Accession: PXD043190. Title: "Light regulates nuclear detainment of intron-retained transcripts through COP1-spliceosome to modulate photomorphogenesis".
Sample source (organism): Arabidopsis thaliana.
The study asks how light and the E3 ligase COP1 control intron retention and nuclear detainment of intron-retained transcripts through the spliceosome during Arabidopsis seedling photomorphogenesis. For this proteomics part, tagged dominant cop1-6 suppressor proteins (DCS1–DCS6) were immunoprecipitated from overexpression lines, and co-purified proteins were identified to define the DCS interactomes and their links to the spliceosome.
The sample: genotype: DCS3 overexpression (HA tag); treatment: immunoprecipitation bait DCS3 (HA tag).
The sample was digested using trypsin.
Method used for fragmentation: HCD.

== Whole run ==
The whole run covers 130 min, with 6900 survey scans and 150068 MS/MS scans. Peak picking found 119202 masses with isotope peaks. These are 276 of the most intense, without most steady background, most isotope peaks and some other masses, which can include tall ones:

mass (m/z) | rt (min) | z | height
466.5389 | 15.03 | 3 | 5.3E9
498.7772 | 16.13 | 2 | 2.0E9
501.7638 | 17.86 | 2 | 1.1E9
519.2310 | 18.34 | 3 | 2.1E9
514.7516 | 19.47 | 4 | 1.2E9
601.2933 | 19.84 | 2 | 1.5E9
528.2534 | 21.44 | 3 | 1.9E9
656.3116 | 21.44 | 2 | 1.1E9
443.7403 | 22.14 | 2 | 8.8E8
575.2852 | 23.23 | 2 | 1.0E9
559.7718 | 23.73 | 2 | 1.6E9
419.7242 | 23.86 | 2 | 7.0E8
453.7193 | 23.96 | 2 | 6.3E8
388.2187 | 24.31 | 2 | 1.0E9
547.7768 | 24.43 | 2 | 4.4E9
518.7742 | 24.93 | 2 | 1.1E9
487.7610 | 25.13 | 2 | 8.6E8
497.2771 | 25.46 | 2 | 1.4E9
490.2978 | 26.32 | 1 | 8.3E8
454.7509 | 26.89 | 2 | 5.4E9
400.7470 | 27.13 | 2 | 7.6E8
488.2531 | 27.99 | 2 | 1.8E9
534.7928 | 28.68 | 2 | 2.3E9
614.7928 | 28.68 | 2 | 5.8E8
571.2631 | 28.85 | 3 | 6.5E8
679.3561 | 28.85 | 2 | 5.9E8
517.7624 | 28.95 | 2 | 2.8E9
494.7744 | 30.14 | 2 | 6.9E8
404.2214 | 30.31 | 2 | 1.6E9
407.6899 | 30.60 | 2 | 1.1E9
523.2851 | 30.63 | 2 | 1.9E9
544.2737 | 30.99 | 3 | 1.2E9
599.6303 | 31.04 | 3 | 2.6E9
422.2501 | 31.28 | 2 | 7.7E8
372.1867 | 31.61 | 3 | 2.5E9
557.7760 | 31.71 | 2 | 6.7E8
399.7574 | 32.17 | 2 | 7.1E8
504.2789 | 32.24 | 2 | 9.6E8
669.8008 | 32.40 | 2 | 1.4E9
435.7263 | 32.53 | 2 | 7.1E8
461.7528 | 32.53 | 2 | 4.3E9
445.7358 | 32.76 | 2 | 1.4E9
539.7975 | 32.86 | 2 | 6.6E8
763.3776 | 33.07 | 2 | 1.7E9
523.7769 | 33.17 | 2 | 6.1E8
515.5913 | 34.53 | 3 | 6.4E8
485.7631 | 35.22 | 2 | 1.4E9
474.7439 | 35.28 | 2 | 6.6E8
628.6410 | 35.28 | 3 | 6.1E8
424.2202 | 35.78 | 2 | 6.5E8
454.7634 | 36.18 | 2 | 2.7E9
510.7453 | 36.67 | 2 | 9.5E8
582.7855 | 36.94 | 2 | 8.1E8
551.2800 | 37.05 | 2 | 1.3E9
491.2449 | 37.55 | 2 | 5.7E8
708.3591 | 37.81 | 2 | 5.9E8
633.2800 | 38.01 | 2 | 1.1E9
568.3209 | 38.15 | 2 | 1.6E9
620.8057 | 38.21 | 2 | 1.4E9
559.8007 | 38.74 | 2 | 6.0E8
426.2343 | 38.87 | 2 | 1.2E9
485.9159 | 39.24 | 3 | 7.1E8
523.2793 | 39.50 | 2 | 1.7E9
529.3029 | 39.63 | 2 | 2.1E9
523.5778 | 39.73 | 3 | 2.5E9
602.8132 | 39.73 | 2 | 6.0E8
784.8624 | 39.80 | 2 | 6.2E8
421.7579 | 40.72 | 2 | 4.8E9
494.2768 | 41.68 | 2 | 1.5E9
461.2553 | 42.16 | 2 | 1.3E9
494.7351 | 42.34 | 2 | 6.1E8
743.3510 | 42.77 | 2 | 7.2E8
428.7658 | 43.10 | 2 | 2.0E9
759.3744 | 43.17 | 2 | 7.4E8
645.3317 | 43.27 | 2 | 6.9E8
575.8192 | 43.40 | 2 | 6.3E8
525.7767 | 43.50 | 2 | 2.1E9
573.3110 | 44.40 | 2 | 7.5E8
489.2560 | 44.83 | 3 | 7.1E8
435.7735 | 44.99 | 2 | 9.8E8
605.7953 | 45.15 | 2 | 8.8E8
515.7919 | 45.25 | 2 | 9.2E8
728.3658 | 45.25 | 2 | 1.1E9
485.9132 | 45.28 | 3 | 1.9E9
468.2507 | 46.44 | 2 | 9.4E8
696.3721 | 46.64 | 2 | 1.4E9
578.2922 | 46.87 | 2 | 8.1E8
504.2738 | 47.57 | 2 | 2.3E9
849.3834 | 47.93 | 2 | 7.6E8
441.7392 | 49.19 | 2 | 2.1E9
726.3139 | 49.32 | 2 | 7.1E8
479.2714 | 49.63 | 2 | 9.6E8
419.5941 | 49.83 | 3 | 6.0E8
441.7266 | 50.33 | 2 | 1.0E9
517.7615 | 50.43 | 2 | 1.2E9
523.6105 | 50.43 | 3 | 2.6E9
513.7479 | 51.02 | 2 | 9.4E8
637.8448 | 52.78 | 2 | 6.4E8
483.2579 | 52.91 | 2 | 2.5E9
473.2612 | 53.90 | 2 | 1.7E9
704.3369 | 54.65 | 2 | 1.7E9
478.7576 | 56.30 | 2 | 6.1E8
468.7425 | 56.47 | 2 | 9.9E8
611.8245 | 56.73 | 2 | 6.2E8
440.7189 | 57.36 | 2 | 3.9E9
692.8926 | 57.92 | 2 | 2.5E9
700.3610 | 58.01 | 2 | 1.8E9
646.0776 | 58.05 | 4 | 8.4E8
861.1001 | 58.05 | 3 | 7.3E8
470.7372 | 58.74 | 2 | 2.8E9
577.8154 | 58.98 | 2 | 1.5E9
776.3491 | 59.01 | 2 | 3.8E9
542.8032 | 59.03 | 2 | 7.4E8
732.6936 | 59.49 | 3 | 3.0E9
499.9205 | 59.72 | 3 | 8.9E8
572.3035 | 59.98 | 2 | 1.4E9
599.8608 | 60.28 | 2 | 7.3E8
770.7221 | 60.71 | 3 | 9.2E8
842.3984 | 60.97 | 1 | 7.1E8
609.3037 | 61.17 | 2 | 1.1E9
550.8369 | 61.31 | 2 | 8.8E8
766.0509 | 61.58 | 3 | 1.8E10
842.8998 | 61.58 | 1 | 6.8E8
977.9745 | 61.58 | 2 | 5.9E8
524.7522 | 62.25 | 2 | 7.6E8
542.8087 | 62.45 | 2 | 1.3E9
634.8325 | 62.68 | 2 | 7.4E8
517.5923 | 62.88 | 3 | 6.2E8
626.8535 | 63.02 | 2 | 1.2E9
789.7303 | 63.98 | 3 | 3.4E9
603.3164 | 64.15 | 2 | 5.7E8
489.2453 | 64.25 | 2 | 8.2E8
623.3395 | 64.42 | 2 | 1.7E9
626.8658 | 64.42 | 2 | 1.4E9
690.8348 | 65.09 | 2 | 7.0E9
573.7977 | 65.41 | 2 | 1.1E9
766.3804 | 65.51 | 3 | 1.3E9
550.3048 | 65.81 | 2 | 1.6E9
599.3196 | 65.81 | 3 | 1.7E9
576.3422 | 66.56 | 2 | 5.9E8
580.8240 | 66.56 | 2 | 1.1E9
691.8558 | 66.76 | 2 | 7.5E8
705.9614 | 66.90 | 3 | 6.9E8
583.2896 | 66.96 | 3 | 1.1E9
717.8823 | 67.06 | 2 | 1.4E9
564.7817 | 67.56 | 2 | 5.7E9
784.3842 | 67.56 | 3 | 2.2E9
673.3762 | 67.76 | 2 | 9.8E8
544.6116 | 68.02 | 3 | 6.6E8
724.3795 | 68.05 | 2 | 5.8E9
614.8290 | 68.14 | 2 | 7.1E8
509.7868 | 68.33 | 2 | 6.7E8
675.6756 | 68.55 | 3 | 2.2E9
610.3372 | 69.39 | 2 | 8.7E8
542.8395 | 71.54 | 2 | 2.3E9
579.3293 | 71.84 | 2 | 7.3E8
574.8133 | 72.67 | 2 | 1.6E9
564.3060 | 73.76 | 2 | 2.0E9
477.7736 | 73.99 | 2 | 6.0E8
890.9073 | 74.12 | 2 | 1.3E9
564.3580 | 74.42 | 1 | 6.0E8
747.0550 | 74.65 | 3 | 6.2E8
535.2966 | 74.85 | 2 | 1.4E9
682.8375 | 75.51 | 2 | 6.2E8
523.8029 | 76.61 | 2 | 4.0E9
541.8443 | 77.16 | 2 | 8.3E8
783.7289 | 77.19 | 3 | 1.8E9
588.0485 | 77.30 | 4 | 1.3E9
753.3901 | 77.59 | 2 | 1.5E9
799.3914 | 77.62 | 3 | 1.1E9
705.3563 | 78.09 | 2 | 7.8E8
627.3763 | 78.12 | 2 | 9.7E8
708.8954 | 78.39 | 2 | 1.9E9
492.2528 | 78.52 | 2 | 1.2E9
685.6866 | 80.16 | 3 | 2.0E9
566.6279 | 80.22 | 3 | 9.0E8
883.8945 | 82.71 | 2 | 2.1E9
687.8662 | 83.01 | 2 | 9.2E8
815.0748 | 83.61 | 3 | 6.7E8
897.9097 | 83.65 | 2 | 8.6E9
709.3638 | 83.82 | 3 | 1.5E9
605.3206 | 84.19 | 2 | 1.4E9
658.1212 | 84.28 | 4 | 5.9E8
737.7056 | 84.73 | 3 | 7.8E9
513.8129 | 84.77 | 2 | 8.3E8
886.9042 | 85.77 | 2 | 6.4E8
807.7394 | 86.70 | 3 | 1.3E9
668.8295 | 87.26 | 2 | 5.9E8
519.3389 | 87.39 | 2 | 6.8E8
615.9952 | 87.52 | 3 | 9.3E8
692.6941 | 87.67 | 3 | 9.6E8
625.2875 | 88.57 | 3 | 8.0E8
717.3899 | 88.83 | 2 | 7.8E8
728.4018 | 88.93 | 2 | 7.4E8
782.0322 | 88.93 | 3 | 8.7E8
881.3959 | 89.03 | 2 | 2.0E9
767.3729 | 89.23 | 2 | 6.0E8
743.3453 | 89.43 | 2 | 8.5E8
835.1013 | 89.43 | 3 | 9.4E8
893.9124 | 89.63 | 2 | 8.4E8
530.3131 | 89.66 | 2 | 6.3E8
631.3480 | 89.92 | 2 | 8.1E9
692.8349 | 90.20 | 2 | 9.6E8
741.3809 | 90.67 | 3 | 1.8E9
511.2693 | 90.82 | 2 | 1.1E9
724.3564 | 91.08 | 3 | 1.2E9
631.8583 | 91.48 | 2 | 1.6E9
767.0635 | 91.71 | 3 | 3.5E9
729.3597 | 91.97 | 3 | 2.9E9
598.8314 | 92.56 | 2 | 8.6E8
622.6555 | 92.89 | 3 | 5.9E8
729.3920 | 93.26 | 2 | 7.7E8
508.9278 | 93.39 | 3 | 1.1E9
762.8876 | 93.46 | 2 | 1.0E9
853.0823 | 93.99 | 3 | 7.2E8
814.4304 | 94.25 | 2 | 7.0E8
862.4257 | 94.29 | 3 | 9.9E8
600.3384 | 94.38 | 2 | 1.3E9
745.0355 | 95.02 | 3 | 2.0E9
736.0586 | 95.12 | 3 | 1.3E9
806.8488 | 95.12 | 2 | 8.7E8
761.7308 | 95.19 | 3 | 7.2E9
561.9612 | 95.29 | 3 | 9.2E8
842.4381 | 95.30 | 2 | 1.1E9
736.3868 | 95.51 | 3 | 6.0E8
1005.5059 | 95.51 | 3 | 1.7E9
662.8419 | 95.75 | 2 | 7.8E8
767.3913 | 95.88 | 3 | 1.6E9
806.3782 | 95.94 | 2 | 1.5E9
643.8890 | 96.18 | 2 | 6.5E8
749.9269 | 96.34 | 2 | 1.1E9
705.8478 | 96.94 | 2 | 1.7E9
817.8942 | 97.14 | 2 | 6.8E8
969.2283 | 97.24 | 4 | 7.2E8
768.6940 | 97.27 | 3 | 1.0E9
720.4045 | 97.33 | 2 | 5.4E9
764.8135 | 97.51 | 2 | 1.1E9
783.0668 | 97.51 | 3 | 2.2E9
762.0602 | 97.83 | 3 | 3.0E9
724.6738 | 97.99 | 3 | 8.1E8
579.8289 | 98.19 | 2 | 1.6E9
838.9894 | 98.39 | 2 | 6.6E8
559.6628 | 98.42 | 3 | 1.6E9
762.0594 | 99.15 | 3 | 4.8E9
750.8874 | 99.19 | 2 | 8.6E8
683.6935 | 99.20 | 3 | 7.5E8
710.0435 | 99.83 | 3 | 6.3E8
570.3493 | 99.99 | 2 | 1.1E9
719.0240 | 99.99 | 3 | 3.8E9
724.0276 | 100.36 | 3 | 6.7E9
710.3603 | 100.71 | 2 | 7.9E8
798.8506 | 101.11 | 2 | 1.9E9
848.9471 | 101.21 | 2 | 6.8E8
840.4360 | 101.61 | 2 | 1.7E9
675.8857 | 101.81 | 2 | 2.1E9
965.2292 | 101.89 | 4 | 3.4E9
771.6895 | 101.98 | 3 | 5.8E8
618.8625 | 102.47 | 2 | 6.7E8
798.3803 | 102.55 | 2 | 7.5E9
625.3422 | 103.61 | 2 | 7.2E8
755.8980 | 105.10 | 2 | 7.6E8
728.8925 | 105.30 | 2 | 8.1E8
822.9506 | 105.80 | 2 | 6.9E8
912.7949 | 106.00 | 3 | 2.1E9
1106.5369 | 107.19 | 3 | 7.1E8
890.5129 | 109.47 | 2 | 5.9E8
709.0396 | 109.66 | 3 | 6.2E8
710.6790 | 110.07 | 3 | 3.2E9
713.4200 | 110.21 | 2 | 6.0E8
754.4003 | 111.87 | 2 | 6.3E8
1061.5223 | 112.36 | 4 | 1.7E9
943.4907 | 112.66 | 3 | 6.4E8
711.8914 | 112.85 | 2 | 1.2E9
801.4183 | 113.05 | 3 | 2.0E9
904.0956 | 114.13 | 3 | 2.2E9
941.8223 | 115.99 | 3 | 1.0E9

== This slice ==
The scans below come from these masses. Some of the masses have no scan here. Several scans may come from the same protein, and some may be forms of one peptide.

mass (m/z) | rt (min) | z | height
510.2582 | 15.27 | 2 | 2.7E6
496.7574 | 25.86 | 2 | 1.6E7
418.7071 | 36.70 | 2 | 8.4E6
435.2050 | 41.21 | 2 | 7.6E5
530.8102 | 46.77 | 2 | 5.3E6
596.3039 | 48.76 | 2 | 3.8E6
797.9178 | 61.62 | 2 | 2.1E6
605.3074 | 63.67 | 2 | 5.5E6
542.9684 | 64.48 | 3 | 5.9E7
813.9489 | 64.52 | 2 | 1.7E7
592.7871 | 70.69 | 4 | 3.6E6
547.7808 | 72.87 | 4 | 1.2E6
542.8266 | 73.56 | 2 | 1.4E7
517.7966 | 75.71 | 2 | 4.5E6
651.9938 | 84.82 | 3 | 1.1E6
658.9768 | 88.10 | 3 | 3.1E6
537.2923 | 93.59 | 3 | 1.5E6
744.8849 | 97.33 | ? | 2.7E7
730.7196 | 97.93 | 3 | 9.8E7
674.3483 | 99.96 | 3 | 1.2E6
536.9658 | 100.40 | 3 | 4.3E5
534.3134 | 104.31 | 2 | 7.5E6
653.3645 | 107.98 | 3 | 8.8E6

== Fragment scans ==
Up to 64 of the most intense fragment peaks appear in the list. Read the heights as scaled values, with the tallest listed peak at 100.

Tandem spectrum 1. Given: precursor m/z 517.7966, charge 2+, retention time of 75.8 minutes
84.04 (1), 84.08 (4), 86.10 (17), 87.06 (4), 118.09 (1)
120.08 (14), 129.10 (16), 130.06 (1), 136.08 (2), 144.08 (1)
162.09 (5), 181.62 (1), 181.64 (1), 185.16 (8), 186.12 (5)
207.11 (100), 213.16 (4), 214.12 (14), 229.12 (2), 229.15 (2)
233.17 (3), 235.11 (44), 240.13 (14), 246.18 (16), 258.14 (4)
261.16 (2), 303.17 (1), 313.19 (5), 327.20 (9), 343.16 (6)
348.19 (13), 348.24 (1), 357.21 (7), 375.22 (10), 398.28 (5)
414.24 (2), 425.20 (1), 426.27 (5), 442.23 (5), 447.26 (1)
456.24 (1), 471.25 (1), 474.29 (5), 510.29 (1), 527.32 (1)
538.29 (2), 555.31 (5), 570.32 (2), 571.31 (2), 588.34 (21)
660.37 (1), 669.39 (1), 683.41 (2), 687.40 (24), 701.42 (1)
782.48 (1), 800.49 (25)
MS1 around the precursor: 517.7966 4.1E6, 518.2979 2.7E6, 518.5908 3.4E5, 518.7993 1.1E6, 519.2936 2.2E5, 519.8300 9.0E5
Likeliest peptide: not identified

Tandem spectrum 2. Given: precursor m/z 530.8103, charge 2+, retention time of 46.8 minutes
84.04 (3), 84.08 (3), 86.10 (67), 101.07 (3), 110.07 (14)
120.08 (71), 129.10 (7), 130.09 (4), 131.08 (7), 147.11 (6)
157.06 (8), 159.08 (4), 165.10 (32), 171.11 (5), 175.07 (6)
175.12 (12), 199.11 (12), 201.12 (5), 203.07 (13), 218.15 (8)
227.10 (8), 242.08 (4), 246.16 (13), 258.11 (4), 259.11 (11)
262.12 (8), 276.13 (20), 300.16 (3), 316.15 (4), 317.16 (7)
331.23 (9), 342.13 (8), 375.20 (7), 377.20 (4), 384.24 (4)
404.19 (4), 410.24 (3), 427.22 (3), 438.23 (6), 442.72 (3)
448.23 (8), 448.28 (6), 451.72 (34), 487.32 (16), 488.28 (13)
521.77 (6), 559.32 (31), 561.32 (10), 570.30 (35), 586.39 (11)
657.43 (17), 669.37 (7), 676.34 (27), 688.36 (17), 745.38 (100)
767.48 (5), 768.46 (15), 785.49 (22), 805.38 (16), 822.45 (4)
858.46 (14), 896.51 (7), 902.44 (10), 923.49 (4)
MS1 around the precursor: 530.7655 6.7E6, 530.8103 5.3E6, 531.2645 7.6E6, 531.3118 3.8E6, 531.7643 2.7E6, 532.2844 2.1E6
Likeliest peptide: FQQAVGVLAK
How sure: confident, 99%
Source protein: Uncharacterized protein (Q9FMY0)
Peak annotations:
147.11,y1
218.15,y2
331.23,y3
487.32,y5
586.39,y6
657.43,y7
785.49,y8
276.13,b2
404.19,b3
129.10,y1-18
130.09,y1-17
201.12,y2-17
768.46,y8-17
259.11,b2-17
84.04,immonium Q-17
84.08,immonium K-17
86.10,immonium L/I
101.07,immonium Q
120.08,immonium F

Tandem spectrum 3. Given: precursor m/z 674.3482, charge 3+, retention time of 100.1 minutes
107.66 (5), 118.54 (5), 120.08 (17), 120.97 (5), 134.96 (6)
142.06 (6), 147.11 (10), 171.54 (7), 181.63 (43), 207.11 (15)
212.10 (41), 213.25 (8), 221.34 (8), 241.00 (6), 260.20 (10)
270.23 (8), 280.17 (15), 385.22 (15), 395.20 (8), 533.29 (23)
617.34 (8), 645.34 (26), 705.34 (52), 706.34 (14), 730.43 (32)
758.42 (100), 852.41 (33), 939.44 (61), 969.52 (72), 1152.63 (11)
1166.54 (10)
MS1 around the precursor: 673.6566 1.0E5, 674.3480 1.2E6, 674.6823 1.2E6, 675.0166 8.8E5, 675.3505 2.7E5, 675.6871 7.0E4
Likeliest peptide: DLRPYIPNISFGDSGEIK
How sure: confident, 99%
Source protein: Uncharacterized protein (Q9FMY0)
Peak annotations:
147.11,y1
260.20,y2
533.29,y5
705.34,y7
852.41,y8
939.44,y9
385.22,b3
645.34,b5
758.42,b6
969.52,b8
617.34,a5
730.43,a6
212.10,int. PN
120.08,immonium F

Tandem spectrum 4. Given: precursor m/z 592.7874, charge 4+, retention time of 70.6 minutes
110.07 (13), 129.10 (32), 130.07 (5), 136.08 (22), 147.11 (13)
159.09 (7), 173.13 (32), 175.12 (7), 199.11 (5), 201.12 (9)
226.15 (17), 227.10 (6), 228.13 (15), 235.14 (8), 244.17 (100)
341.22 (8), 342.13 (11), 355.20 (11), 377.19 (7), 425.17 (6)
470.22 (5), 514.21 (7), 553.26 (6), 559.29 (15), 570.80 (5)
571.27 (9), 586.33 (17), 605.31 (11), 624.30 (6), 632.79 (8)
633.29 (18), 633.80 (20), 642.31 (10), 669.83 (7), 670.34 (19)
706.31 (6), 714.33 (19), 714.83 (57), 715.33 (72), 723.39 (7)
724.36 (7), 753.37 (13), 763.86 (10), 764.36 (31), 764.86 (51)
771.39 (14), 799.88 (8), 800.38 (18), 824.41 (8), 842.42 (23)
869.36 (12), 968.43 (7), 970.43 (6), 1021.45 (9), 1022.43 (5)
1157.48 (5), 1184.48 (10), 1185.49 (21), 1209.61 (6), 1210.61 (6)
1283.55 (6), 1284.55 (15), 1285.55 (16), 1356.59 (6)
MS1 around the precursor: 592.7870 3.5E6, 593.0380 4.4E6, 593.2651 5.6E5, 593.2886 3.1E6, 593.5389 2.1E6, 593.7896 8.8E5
Likeliest peptide: none found

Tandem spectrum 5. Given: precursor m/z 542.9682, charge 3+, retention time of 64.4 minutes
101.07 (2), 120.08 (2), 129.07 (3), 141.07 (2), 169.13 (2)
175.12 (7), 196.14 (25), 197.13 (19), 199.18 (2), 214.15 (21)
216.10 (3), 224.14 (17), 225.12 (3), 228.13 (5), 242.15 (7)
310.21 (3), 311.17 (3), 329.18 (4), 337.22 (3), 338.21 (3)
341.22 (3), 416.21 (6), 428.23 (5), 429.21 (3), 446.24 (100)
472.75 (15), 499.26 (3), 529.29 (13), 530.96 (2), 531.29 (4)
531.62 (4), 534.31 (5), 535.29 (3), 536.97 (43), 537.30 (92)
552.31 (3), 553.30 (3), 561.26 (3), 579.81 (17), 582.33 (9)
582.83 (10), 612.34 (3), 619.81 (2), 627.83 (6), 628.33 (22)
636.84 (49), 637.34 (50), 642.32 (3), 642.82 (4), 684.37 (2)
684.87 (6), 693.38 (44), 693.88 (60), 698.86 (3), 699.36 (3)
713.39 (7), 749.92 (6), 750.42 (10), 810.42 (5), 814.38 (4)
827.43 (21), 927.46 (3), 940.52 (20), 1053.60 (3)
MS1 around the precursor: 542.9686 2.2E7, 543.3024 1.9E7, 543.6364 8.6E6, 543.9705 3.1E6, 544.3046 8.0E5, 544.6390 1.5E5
Likeliest peptide: QLINTLLNRDPSSR
How sure: confident, 99%
Source protein: Phototropin-2 (PHOT2, P93025)
Peak annotations:
175.12,y1
446.24,y4
561.26,y5
416.21,y7^2
472.75,y8^2
529.29,y9^2
579.81,y10^2
636.84,y11^2
693.38,y12^2
749.92,y13^2
242.15,b2
428.23,y4-18
429.21,y4-17
814.38,y7-17
927.46,y8-17
627.83,y11-18^2
628.33,y11-17^2
684.37,y12-18^2
684.87,y12-17^2
224.14,b2-18
225.12,b2-17
337.22,b3-18
338.21,b3-17
552.31,b5-18
553.30,b5-17
582.33,b10-18^2
101.07,a1
214.15,a2
536.97,precursor-18^3
216.10,int. NT
228.13,int. IN
311.17,int. INT-18
329.18,int. INT
341.22,int. LIN
499.26,int. LNRD
582.83,b10-18^2 13C
637.34,y11^2 13C
693.88,y12^2 13C
750.42,y13^2 13C

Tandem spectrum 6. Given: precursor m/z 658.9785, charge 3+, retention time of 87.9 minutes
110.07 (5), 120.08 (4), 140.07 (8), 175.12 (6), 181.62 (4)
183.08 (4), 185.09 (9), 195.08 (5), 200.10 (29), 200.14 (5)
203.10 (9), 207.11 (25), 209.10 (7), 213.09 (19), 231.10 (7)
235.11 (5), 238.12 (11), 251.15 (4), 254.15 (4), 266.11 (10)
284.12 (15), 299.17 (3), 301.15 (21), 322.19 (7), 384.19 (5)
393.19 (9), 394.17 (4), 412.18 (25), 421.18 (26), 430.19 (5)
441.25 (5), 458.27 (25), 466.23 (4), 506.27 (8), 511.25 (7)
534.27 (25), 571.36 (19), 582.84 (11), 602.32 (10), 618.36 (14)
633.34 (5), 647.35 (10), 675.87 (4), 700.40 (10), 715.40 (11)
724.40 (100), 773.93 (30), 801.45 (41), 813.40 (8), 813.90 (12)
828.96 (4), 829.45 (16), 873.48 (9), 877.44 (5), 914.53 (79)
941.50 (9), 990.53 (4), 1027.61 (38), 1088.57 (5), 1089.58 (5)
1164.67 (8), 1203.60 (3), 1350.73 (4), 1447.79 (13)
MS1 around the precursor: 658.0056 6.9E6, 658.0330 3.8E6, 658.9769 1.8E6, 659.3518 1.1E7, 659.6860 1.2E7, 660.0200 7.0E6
Likeliest peptide: SFDPSTHDFPELGELQR
How sure: fairly confident, 90%
Source protein: CCR4-NOT transcription complex subunit 11 (NOT11, B4F7N8)
Peak annotations:
175.12,y1
602.32,y5
715.40,y6
941.50,y8
1088.57,y9
1203.60,y10
813.40,y14^2
235.11,b2
207.11,a2
110.07,immonium H
120.08,immonium F
813.90,y14^2 13C
1089.58,y9 13C
Further peaks fit a co-eluting peptide: ETAQVPDAHIITELPSVR/3 at m/z 659.35, with b2 231.10, b4 430.19, y4 458.27, y5 571.36, y6 700.40, y7 801.45, y8 914.53, y9 1027.61, y10 1164.67, y12 1350.73, y13 1447.79

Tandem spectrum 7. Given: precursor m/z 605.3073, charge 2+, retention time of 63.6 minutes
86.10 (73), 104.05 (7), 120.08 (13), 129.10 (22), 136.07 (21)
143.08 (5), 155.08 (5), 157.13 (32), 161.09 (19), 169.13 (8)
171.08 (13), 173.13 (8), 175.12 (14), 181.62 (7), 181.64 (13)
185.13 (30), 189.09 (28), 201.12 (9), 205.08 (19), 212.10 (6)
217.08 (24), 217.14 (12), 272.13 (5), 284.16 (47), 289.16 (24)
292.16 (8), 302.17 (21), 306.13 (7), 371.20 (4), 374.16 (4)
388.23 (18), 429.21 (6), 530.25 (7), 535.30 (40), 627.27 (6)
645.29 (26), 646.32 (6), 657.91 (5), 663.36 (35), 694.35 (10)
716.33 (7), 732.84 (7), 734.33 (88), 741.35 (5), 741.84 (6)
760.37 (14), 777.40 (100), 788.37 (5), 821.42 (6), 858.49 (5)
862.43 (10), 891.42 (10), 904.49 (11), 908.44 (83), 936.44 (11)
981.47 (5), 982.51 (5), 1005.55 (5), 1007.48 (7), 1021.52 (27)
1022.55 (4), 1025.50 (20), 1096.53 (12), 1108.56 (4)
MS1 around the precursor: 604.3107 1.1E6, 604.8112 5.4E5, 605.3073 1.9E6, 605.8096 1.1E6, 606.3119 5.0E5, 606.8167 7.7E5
Likeliest peptide: TSLMNQFVNR
How sure: confident, 99%
Source protein: Ras-related protein RABG3c (RABG3C, Q9LW76) (or a close relative)
Peak annotations:
175.12,y1
289.16,y2
388.23,y3
535.30,y4
663.36,y5
777.40,y6
908.44,y7
1021.52,y8
1108.56,y9
189.09,b2
302.17,b3
272.13,y2-17
371.20,y3-17
760.37,y6-17
891.42,y7-17
171.08,b2-18
284.16,b3-18
161.09,a2
173.13,int. SL-28
201.12,int. SL
86.10,immonium L/I
104.05,immonium M
120.08,immonium F

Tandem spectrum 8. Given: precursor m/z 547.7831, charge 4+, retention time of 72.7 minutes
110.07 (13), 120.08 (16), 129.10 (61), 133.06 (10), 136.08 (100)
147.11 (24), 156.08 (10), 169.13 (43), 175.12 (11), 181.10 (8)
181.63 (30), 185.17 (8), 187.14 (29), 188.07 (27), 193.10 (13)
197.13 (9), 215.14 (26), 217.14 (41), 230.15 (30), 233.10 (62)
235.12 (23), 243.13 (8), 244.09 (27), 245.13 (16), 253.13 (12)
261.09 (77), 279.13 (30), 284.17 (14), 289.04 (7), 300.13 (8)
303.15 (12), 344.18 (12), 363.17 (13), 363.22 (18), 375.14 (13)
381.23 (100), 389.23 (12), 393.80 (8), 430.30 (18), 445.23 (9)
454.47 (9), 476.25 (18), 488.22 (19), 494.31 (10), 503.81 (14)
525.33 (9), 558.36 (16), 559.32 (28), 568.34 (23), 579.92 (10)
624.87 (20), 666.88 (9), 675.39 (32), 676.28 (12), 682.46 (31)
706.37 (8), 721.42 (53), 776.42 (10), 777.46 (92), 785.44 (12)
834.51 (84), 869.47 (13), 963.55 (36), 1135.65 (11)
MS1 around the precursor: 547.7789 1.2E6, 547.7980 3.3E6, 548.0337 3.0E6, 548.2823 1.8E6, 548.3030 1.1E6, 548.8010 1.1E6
Likeliest peptide: LMDQMGYTLETKPSVIPHK
How sure: confident, 99%
Source protein: Uncharacterized protein (Q9FMY0)
Peak annotations:
147.11,y1
284.17,y2
381.23,y3
494.31,y4
777.46,y7
389.23,y7^2
503.81,y9^2
1135.65,y10
568.34,y10^2
624.87,y11^2
675.39,y12^2
785.44,y14^2
245.13,b2
488.22,b4
676.28,b6
129.10,y1-18
363.22,y3-18
559.32,y10-18^2
666.88,y12-17^2
776.42,y14-18^2
217.14,a2
344.18,int. TLE
375.14,int. MDQ
445.23,int. TLET
110.07,immonium H
136.08,immonium Y
Further peaks fit a co-eluting peptide: MELYQAIVK/2 at m/z 547.80, with b2 261.09, y4 430.30, y5 558.36, y6 721.42, y7 834.51, y8 963.55

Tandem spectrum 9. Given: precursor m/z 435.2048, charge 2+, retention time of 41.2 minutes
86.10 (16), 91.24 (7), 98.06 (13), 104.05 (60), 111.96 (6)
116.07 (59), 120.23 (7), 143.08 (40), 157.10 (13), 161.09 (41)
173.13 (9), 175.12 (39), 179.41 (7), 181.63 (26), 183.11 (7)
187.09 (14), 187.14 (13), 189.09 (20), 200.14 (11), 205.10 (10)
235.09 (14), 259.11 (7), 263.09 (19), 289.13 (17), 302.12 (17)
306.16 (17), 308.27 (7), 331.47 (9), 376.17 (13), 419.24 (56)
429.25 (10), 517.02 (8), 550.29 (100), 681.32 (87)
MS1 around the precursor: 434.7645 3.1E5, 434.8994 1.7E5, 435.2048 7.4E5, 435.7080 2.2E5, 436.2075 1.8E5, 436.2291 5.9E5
Likeliest peptide: STMMIMR
How sure: confident, 99%
Source protein: CCR4-NOT transcription complex subunit 11 (NOT11, B4F7N8)
Peak annotations:
175.12,y1
306.16,y2
419.24,y3
550.29,y4
681.32,y5
189.09,b2
289.13,y2-17
302.12,b3-18
161.09,a2
235.09,int. MM-28
263.09,int. MM
376.17,int. MMI
86.10,immonium L/I
104.05,immonium M

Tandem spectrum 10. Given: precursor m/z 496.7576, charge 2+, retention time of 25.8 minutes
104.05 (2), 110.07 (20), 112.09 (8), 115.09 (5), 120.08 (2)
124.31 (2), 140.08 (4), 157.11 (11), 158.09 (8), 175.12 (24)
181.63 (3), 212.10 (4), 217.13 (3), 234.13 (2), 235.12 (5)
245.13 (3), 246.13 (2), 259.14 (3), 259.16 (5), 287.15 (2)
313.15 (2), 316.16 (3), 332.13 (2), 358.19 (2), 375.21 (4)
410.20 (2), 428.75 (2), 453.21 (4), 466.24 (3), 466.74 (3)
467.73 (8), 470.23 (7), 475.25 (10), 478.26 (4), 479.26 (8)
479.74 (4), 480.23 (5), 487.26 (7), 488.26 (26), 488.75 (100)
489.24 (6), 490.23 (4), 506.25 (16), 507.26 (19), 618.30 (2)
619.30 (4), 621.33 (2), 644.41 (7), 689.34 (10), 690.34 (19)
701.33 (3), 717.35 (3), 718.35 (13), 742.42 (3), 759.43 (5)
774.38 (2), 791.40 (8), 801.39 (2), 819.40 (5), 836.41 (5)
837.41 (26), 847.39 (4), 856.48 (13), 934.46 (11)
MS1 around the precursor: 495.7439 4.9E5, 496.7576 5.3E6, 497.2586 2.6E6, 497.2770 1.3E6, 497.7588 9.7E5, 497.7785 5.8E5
Likeliest peptide: RFAMPNTR
How sure: confident, 99%
Source protein: ATP-dependent Clp protease proteolytic subunit 4, chloroplastic (CLPP4, Q94B60)
Peak annotations:
175.12,y1
487.26,y4
618.30,y5
689.34,y6
836.41,y7
375.21,b3
506.25,b4
717.35,b6
157.11,y1-18
158.09,y1-17
470.23,y4-17
287.15,b2-17
358.19,b3-17
478.26,a4
313.15,int. PNT
104.05,immonium M
112.09,immonium R-17
120.08,immonium F

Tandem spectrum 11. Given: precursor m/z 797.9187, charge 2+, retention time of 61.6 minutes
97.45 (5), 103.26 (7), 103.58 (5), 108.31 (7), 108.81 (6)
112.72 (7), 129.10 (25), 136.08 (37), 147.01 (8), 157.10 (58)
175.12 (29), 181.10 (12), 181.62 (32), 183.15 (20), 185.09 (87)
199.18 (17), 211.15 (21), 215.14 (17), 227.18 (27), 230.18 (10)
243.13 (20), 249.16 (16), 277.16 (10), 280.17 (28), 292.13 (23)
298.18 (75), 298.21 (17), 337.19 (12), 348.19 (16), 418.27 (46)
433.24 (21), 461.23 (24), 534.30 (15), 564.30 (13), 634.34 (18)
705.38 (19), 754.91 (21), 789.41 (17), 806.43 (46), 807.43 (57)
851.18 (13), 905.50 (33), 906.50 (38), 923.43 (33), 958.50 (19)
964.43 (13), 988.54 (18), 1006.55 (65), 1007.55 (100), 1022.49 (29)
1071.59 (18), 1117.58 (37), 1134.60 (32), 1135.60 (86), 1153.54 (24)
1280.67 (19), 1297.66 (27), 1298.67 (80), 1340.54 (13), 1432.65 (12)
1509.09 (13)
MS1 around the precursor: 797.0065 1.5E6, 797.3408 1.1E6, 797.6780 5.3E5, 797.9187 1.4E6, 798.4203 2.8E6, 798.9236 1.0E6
Likeliest peptide: SPIYQTVTATDGTIK
How sure: confident, 99%
Source protein: Radical SAM superfamily protein (At2g39670, F4IVY6)
Peak annotations:
418.27,y4
634.34,y6
705.38,y7
806.43,y8
905.50,y9
1006.55,y10
1134.60,y11
1297.66,y12
185.09,b2
298.18,b3
461.23,b4
789.41,b7
129.10,y1-18
988.54,y10-18
1117.58,y11-17
280.17,b3-18
157.10,a2
136.08,immonium Y
906.50,y9 13C

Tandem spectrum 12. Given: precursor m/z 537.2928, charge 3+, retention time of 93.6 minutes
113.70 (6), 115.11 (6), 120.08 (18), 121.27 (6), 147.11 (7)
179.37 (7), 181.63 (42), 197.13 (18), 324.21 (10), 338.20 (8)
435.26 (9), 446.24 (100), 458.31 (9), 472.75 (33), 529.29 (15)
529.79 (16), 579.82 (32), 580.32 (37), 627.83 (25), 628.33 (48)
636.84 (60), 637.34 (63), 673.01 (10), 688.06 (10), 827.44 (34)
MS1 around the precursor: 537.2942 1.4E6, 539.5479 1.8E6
Against scan 5, the neutral mass is about 17.03 Da lighter. The peaks in common include scan 5's y4, y8^2, y9^2, y10^2 and y11^2.
Likeliest peptide: [Gln->pyro-Glu]-QLINTLLNRDPSSR
How sure: fairly confident, 90%
Source protein: Phototropin-2 (PHOT2, P93025)
Peak annotations:
446.24,y4
472.75,y8^2
529.29,y9^2
579.82,y10^2
636.84,y11^2
338.20,b3
627.83,y11-18^2
628.33,y11-17^2
197.13,a2
529.79,y9^2 13C
580.32,y10^2 13C
637.34,y11^2 13C

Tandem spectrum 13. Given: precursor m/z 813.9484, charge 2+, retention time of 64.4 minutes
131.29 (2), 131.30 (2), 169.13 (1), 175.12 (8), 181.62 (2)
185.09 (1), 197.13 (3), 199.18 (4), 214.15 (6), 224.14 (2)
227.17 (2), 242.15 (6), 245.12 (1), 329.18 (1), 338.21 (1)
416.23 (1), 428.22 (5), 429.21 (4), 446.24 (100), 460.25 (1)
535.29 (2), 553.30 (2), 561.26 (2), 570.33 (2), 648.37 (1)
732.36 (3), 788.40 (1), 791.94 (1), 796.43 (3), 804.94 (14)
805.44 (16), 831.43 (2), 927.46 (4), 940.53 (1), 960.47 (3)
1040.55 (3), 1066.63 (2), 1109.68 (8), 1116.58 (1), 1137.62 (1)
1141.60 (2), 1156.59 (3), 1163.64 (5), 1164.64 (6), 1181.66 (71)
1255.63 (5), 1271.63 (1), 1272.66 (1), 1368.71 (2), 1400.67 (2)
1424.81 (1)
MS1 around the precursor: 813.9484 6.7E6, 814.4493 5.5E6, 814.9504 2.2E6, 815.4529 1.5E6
The same neutral mass as scan 5, at another charge and at about the same time. The peaks in common include scan 5's b2, y1, y4 and y5.
Likeliest peptide: QLINTLLNRDPSSR
How sure: fairly confident, 90%
Source protein: Phototropin-2 (PHOT2, P93025)
Peak annotations:
175.12,y1
446.24,y4
561.26,y5
1272.66,y11
242.15,b2
570.33,b5
1066.63,b9
1181.66,b10
245.12,y2-17
428.22,y4-18
429.21,y4-17
927.46,y8-17
1040.55,y9-17
1141.60,y10-17
1255.63,y11-17
1368.71,y12-17
224.14,b2-18
338.21,b3-17
553.30,b5-17
1163.64,b10-18
1164.64,b10-17
214.15,a2
804.94,precursor-18^2
805.44,precursor-17^2
185.09,int. PS
199.18,int. LI-28
227.17,int. LI
329.18,int. INT

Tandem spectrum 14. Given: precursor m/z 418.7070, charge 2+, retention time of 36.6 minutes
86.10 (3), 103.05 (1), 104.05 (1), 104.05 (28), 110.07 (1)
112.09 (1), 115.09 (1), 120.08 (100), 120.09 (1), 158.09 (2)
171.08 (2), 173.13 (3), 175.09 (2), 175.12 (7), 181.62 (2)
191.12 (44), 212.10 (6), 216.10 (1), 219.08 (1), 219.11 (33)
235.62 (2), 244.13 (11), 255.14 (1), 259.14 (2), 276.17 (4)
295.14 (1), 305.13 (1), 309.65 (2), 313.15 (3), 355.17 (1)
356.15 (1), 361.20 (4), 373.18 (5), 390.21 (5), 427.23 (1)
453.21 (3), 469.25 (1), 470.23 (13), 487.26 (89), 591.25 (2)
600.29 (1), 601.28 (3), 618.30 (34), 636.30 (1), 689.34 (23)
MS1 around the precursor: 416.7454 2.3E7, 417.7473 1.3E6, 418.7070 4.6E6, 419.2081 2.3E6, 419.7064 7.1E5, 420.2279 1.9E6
Relative to scan 10, the neutral mass is about 156.10 Da lighter. The peaks in common include scan 10's y1, y4, y5 and y6. Shifted by that mass: that scan's b3 to 219.11 (b2 here).
Likeliest peptide: FAMPNTR
How sure: confident, 99%
Source protein: ATP-dependent Clp protease proteolytic subunit 4, chloroplastic (CLPP4, Q94B60)
Peak annotations:
175.12,y1
276.17,y2
390.21,y3
487.26,y4
244.13,y4^2
618.30,y5
309.65,y5^2
689.34,y6
219.11,b2
158.09,y1-17
259.14,y2-17
373.18,y3-17
469.25,y4-18
470.23,y4-17
235.62,y4-17^2
600.29,y5-18
601.28,y5-17
191.12,a2
212.10,int. PN
216.10,int. NT
295.14,int. PNT-18
313.15,int. PNT
104.05,immonium M
112.09,immonium R-17
120.08,immonium F

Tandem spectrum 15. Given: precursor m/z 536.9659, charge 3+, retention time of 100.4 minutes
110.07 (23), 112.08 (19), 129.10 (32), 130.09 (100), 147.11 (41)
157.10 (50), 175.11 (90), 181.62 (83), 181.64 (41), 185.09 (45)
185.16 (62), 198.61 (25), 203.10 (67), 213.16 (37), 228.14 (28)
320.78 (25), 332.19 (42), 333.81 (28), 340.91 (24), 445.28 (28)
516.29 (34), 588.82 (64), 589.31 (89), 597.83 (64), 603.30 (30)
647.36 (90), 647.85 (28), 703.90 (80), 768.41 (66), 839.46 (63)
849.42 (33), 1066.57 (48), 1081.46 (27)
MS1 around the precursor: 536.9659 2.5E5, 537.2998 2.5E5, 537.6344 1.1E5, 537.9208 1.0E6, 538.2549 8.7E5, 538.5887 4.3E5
Likeliest peptide: TTLVQNLAHWIGQK
How sure: confident, 99%
Source protein: Midasin (MDN1, A0A1P8AUY4)
Peak annotations:
147.11,y1
332.19,y3
445.28,y4
768.41,y6
839.46,y7
1066.57,y9
597.83,y10^2
647.36,y11^2
703.90,y12^2
203.10,b2
129.10,y1-18
130.09,y1-17
589.31,y10-17^2
185.09,b2-18
175.11,a2
185.16,int. LV-28
213.16,int. LV
228.14,int. VQ
110.07,immonium H

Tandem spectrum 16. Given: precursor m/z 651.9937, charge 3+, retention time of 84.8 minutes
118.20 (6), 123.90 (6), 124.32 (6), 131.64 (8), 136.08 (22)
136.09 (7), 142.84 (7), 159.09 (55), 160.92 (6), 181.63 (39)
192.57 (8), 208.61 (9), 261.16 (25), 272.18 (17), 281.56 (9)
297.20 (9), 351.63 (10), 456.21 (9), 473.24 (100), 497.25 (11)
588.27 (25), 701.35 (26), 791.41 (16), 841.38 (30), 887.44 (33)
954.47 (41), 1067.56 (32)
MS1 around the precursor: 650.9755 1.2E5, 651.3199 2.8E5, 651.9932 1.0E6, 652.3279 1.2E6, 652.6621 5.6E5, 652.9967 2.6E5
Likeliest peptide: YPVHQSELLWIDPDNK
How sure: confident, 99%
Source protein: CCR4-NOT transcription complex subunit 11 (NOT11, B4F7N8)
Peak annotations:
261.16,y2
473.24,y4
588.27,y5
701.35,y6
887.44,y7
497.25,b4
841.38,b7
954.47,b8
1067.56,b9
456.21,y4-17
136.08,immonium Y
159.09,immonium W

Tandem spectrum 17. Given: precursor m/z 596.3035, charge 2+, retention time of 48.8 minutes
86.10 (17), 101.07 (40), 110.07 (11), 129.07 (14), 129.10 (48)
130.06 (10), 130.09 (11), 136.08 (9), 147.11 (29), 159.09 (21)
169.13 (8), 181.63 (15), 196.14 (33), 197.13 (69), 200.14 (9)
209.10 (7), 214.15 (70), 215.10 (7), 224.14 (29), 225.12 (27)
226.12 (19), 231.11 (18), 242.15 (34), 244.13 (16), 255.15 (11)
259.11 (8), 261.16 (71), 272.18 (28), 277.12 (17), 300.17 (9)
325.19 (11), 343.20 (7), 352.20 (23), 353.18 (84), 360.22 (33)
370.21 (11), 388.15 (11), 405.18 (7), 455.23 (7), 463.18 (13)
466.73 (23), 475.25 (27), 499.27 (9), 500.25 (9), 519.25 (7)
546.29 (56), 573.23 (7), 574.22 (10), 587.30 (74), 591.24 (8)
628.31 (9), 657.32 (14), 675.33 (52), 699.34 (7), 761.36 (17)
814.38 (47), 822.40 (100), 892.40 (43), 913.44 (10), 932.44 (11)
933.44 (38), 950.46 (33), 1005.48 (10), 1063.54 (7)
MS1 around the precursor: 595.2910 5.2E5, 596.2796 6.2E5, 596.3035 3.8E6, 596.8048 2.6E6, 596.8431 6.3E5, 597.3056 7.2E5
Likeliest peptide: QLQFEADVNK
How sure: confident, 99%
Source protein: Uncharacterized protein (Q9FMY0)
Peak annotations:
147.11,y1
261.16,y2
360.22,y3
475.25,y4
546.29,y5
675.33,y6
822.40,y7
950.46,y8
1063.54,y9
242.15,b2
370.21,b3
129.10,y1-18
130.09,y1-17
244.13,y2-17
343.20,y3-17
657.32,y6-18
932.44,y8-18
933.44,y8-17
466.73,y8-18^2
224.14,b2-18
225.12,b2-17
352.20,b3-18
353.18,b3-17
499.27,b4-18
500.25,b4-17
628.31,b5-18
699.34,b6-18
814.38,b7-18
913.44,b8-18
101.07,a1
214.15,a2
587.30,precursor-18^2
215.10,int. DV
259.11,int. FE-18
277.12,int. FE
405.18,int. QFE
463.18,int. FEAD
86.10,immonium L/I

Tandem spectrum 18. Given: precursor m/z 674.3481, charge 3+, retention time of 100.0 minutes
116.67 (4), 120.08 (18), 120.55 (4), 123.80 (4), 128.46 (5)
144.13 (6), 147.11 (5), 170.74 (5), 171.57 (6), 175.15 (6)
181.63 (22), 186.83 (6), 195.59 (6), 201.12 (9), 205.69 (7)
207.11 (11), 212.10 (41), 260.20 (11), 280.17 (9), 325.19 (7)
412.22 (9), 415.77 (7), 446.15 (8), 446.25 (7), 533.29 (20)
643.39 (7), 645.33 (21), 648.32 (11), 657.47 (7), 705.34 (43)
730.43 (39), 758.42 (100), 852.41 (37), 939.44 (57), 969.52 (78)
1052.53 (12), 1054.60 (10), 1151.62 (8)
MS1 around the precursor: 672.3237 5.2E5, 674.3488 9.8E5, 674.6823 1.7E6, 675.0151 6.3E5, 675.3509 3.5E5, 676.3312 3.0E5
The same precursor as scan 3 and at about the same time. The peaks in common include scan 3's b6, b8, y1, y2, y5, y7, y8 and y9.
Likeliest peptide: DLRPYIPNISFGDSGEIK
How sure: confident, 99%
Source protein: Uncharacterized protein (Q9FMY0)
Peak annotations:
147.11,y1
260.20,y2
446.25,y4
533.29,y5
648.32,y6
705.34,y7
852.41,y8
939.44,y9
1052.53,y10
645.33,b5
758.42,b6
969.52,b8
1151.62,b10-18
201.12,a2
730.43,a6
212.10,int. PN
325.19,int. IPN
412.22,int. PNIS
120.08,immonium F

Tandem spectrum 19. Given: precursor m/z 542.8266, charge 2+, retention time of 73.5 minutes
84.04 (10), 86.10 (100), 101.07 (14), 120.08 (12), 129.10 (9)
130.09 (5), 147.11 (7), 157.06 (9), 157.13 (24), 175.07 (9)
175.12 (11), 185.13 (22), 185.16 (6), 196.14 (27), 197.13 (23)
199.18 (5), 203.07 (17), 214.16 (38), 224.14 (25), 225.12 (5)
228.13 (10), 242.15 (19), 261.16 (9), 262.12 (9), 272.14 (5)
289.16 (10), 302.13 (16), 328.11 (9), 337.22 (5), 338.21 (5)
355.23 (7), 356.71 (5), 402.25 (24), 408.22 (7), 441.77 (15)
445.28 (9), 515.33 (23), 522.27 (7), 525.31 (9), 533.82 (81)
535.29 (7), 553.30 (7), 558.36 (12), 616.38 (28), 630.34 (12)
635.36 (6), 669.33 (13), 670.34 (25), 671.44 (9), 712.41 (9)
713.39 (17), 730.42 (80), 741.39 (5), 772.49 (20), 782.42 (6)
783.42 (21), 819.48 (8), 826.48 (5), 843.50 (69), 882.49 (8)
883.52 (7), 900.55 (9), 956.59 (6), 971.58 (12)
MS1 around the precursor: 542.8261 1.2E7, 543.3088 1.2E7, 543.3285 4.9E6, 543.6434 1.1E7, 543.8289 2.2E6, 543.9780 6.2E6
Against scan 13, this peptide measures about 542.24 Da lighter. Shared peaks include that scan's b2 and y1. Moved by the same mass: scan 13's y11 to 730.42 (y6 here).
Likeliest peptide: QLINTLLNR
How sure: confident, 99%
Source protein: Phototropin-2 (PHOT2, P93025)
Peak annotations:
175.12,y1
289.16,y2
402.25,y3
515.33,y4
616.38,y5
730.42,y6
843.50,y7
956.59,y8
242.15,b2
355.23,b3
272.14,y2-17
712.41,y6-18
713.39,y6-17
356.71,y6-18^2
826.48,y7-17
224.14,b2-18
225.12,b2-17
337.22,b3-18
338.21,b3-17
553.30,b5-17
101.07,a1
214.16,a2
533.82,precursor-18^2
228.13,int. IN
84.04,immonium Q-17
86.10,immonium L/I

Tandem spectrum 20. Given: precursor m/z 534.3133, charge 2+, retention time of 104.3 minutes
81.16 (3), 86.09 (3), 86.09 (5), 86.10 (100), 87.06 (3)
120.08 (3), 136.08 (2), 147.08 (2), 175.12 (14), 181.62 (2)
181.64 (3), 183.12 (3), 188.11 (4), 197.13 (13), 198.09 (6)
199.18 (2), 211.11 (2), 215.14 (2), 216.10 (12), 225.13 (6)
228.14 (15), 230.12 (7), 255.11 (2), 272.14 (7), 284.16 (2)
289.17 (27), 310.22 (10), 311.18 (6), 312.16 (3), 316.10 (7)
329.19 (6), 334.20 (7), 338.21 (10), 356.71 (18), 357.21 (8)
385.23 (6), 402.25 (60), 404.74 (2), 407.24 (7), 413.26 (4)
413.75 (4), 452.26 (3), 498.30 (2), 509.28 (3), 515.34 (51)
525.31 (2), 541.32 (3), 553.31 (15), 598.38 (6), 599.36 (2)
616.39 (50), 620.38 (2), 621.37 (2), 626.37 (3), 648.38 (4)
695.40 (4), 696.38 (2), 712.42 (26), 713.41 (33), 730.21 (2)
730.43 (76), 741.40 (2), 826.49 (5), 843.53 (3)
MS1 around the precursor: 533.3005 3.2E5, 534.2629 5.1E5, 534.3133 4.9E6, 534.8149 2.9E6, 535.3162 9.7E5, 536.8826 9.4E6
Relative to scan 19, the neutral mass is about 17.03 Da lighter. Shared peaks include that scan's y1, y2, y3, y4, y5 and y6. Shifted by that mass: scan 19's b2 to 225.13, b3 to 338.21.
Likeliest peptide: [Gln->pyro-Glu]-QLINTLLNR
How sure: confident, 99%
Source protein: Phototropin-2 (PHOT2, P93025)
Peak annotations:
175.12,y1
289.17,y2
402.25,y3
515.34,y4
616.39,y5
730.43,y6
843.53,y7
225.13,b2
338.21,b3
452.26,b4
553.31,b5
272.14,y2-17
385.23,y3-17
598.38,y5-18
599.36,y5-17
712.42,y6-18
713.41,y6-17
356.71,y6-18^2
357.21,y6-17^2
826.49,y7-17
413.26,y7-18^2
413.75,y7-17^2
648.38,b6-18
197.13,a2
310.22,a3
525.31,a5
188.11,int. NT-28
198.09,int. NT-18
215.14,int. TL
216.10,int. NT
228.14,int. IN
311.18,int. INT-18
329.19,int. INT
86.10,immonium L/I
87.06,immonium N

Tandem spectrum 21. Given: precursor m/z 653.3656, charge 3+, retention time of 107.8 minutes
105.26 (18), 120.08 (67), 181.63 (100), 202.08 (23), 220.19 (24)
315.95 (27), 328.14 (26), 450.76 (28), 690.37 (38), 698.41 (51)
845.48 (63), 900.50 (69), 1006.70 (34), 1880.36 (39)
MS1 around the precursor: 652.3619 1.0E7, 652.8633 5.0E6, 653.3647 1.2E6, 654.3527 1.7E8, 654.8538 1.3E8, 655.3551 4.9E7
Likeliest peptide: KDIELVFVNPLSEVVEK
How sure: fairly confident, 90%
Source protein: Probable sulfate transporter 3.3 (SULTR3;3, Q9SXS2)
Peak annotations:
690.37,y6
900.50,y8
450.76,y8^2
698.41,b6
845.48,b7
120.08,immonium F

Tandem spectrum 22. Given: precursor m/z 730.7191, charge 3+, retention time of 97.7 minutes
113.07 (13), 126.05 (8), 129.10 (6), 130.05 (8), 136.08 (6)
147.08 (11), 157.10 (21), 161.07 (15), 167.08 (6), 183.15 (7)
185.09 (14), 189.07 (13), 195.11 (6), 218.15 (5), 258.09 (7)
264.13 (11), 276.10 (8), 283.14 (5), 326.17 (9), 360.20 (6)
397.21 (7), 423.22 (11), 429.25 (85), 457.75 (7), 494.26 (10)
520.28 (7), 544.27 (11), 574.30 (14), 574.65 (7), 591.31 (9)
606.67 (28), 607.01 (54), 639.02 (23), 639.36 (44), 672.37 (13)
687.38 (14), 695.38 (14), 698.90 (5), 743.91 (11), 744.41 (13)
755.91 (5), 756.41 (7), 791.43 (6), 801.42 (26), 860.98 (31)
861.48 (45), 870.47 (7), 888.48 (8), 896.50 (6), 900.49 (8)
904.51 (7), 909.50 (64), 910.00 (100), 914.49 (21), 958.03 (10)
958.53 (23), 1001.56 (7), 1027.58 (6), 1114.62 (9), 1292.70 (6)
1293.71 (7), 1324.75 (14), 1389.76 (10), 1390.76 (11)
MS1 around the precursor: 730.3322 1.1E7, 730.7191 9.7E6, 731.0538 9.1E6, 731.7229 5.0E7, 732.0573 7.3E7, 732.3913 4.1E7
Likeliest peptide: GMSPPPLDAPLSIIEKDPNAK
How sure: confident, 99%
Source protein: Phototropin-2 (PHOT2, P93025)
Peak annotations:
218.15,y2
429.25,y4
544.27,y5
672.37,y6
801.42,y7
914.49,y8
457.75,y8^2
1027.58,y9
1114.62,y10
1324.75,y12
755.91,y14^2
860.98,y16^2
909.50,y17^2
958.03,y18^2
639.02,y18^3
189.07,b2
276.10,b3
129.10,y1-18
900.49,y17-18^2
258.09,b3-18
161.07,a2
283.14,int. PNA
326.17,int. PLD
397.21,int. PLDA
423.22,int. PPLD
494.26,int. PPLDA
520.28,int. PPPLD
591.31,int. PPPLDA
639.36,y18^3 13C
756.41,y14^2 13C
861.48,y16^2 13C
910.00,y17^2 13C
958.53,y18^2 13C

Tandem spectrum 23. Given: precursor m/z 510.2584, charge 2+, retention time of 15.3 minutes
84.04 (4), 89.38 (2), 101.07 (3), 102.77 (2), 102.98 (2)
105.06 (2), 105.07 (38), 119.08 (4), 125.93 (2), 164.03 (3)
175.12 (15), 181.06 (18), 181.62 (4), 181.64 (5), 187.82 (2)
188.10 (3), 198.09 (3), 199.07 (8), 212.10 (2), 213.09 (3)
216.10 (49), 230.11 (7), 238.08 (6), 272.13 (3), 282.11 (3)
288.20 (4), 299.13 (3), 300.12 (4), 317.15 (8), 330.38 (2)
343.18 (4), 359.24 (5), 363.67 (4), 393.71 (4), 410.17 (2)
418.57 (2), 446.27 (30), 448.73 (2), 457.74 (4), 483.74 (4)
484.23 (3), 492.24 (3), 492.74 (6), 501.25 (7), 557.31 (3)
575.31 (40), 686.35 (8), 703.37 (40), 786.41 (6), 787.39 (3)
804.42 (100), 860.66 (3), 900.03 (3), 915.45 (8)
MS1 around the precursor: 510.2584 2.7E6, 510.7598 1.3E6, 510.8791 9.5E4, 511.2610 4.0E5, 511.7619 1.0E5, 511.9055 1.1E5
Likeliest peptide: SQTQESAIR
How sure: confident, 99%
Source protein: ATP-dependent Clp protease proteolytic subunit 4, chloroplastic (CLPP4, Q94B60)
Peak annotations:
175.12,y1
288.20,y2
359.24,y3
446.27,y4
575.31,y5
703.37,y6
804.42,y7
216.10,b2
317.15,b3
557.31,y5-18
686.35,y6-17
343.18,y6-18^2
786.41,y7-18
787.39,y7-17
393.71,y7-18^2
915.45,y8-17
457.74,y8-18^2
198.09,b2-18
199.07,b2-17
299.13,b3-18
300.12,b3-17
188.10,a2
501.25,precursor-18^2
212.10,int. QT-18
230.11,int. QT
84.04,immonium E-18
101.07,immonium Q

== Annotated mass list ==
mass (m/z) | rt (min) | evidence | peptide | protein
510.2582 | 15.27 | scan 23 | SQTQESAIR | CLPP4
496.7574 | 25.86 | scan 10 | RFAMPNTR | CLPP4
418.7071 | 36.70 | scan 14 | FAMPNTR | CLPP4
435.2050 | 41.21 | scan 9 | STMMIMR | NOT11
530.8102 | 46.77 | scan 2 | FQQAVGVLAK | Uncharacterized protein (Q9FMY0)
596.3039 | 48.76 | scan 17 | QLQFEADVNK | Uncharacterized protein (Q9FMY0)
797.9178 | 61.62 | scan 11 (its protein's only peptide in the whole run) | SPIYQTVTATDGTIK | Radical SAM superfamily protein (F4IVY6) (rests on one peptide)
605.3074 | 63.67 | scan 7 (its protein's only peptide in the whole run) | TSLMNQFVNR | RABG3C (or a close relative) (rests on one peptide)
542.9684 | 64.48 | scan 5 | QLINTLLNRDPSSR | PHOT2
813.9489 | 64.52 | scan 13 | QLINTLLNRDPSSR | PHOT2
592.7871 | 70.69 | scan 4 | no label | -
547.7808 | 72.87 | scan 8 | LMDQMGYTLETKPSVIPHK | Uncharacterized protein (Q9FMY0)
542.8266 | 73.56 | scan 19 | QLINTLLNR | PHOT2
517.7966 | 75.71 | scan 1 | no label | -
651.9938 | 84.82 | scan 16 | YPVHQSELLWIDPDNK | NOT11
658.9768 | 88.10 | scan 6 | SFDPSTHDFPELGELQR | NOT11
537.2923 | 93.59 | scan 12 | [Gln->pyro-Glu]-QLINTLLNRDPSSR | PHOT2
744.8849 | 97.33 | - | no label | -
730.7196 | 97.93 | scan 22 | GMSPPPLDAPLSIIEKDPNAK | PHOT2
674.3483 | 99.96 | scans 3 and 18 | DLRPYIPNISFGDSGEIK | Uncharacterized protein (Q9FMY0)
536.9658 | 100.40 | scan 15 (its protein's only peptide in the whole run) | TTLVQNLAHWIGQK | MDN1 (rests on one peptide)
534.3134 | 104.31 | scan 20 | [Gln->pyro-Glu]-QLINTLLNR | PHOT2
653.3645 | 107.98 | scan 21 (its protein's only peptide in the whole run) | KDIELVFVNPLSEVVEK | SULTR3;3 (rests on one peptide)

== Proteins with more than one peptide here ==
- Scans 2, 3, 8, 17 and 18: 4 peptides of Uncharacterized protein (Q9FMY0). These scans cover residues 46-55, 65-74, 188-206 and 353-370 of its 437 residues.
- Scans 5, 12, 13, 19, 20 and 22: 3 peptides of Phototropin-2 (PHOT2, P93025). These scans cover residues 835-848 and 874-894 of its 915 residues.
- Scans 6, 9 and 16: 3 peptides of CCR4-NOT transcription complex subunit 11 (NOT11, B4F7N8). These scans cover residues 4-10, 134-150 and 233-248 of its 442 residues.
- Scans 10, 14 and 23: 3 peptides of ATP-dependent Clp protease proteolytic subunit 4, chloroplastic (CLPP4, Q94B60). These scans cover residues 66-74 and 172-179 of its 292 residues.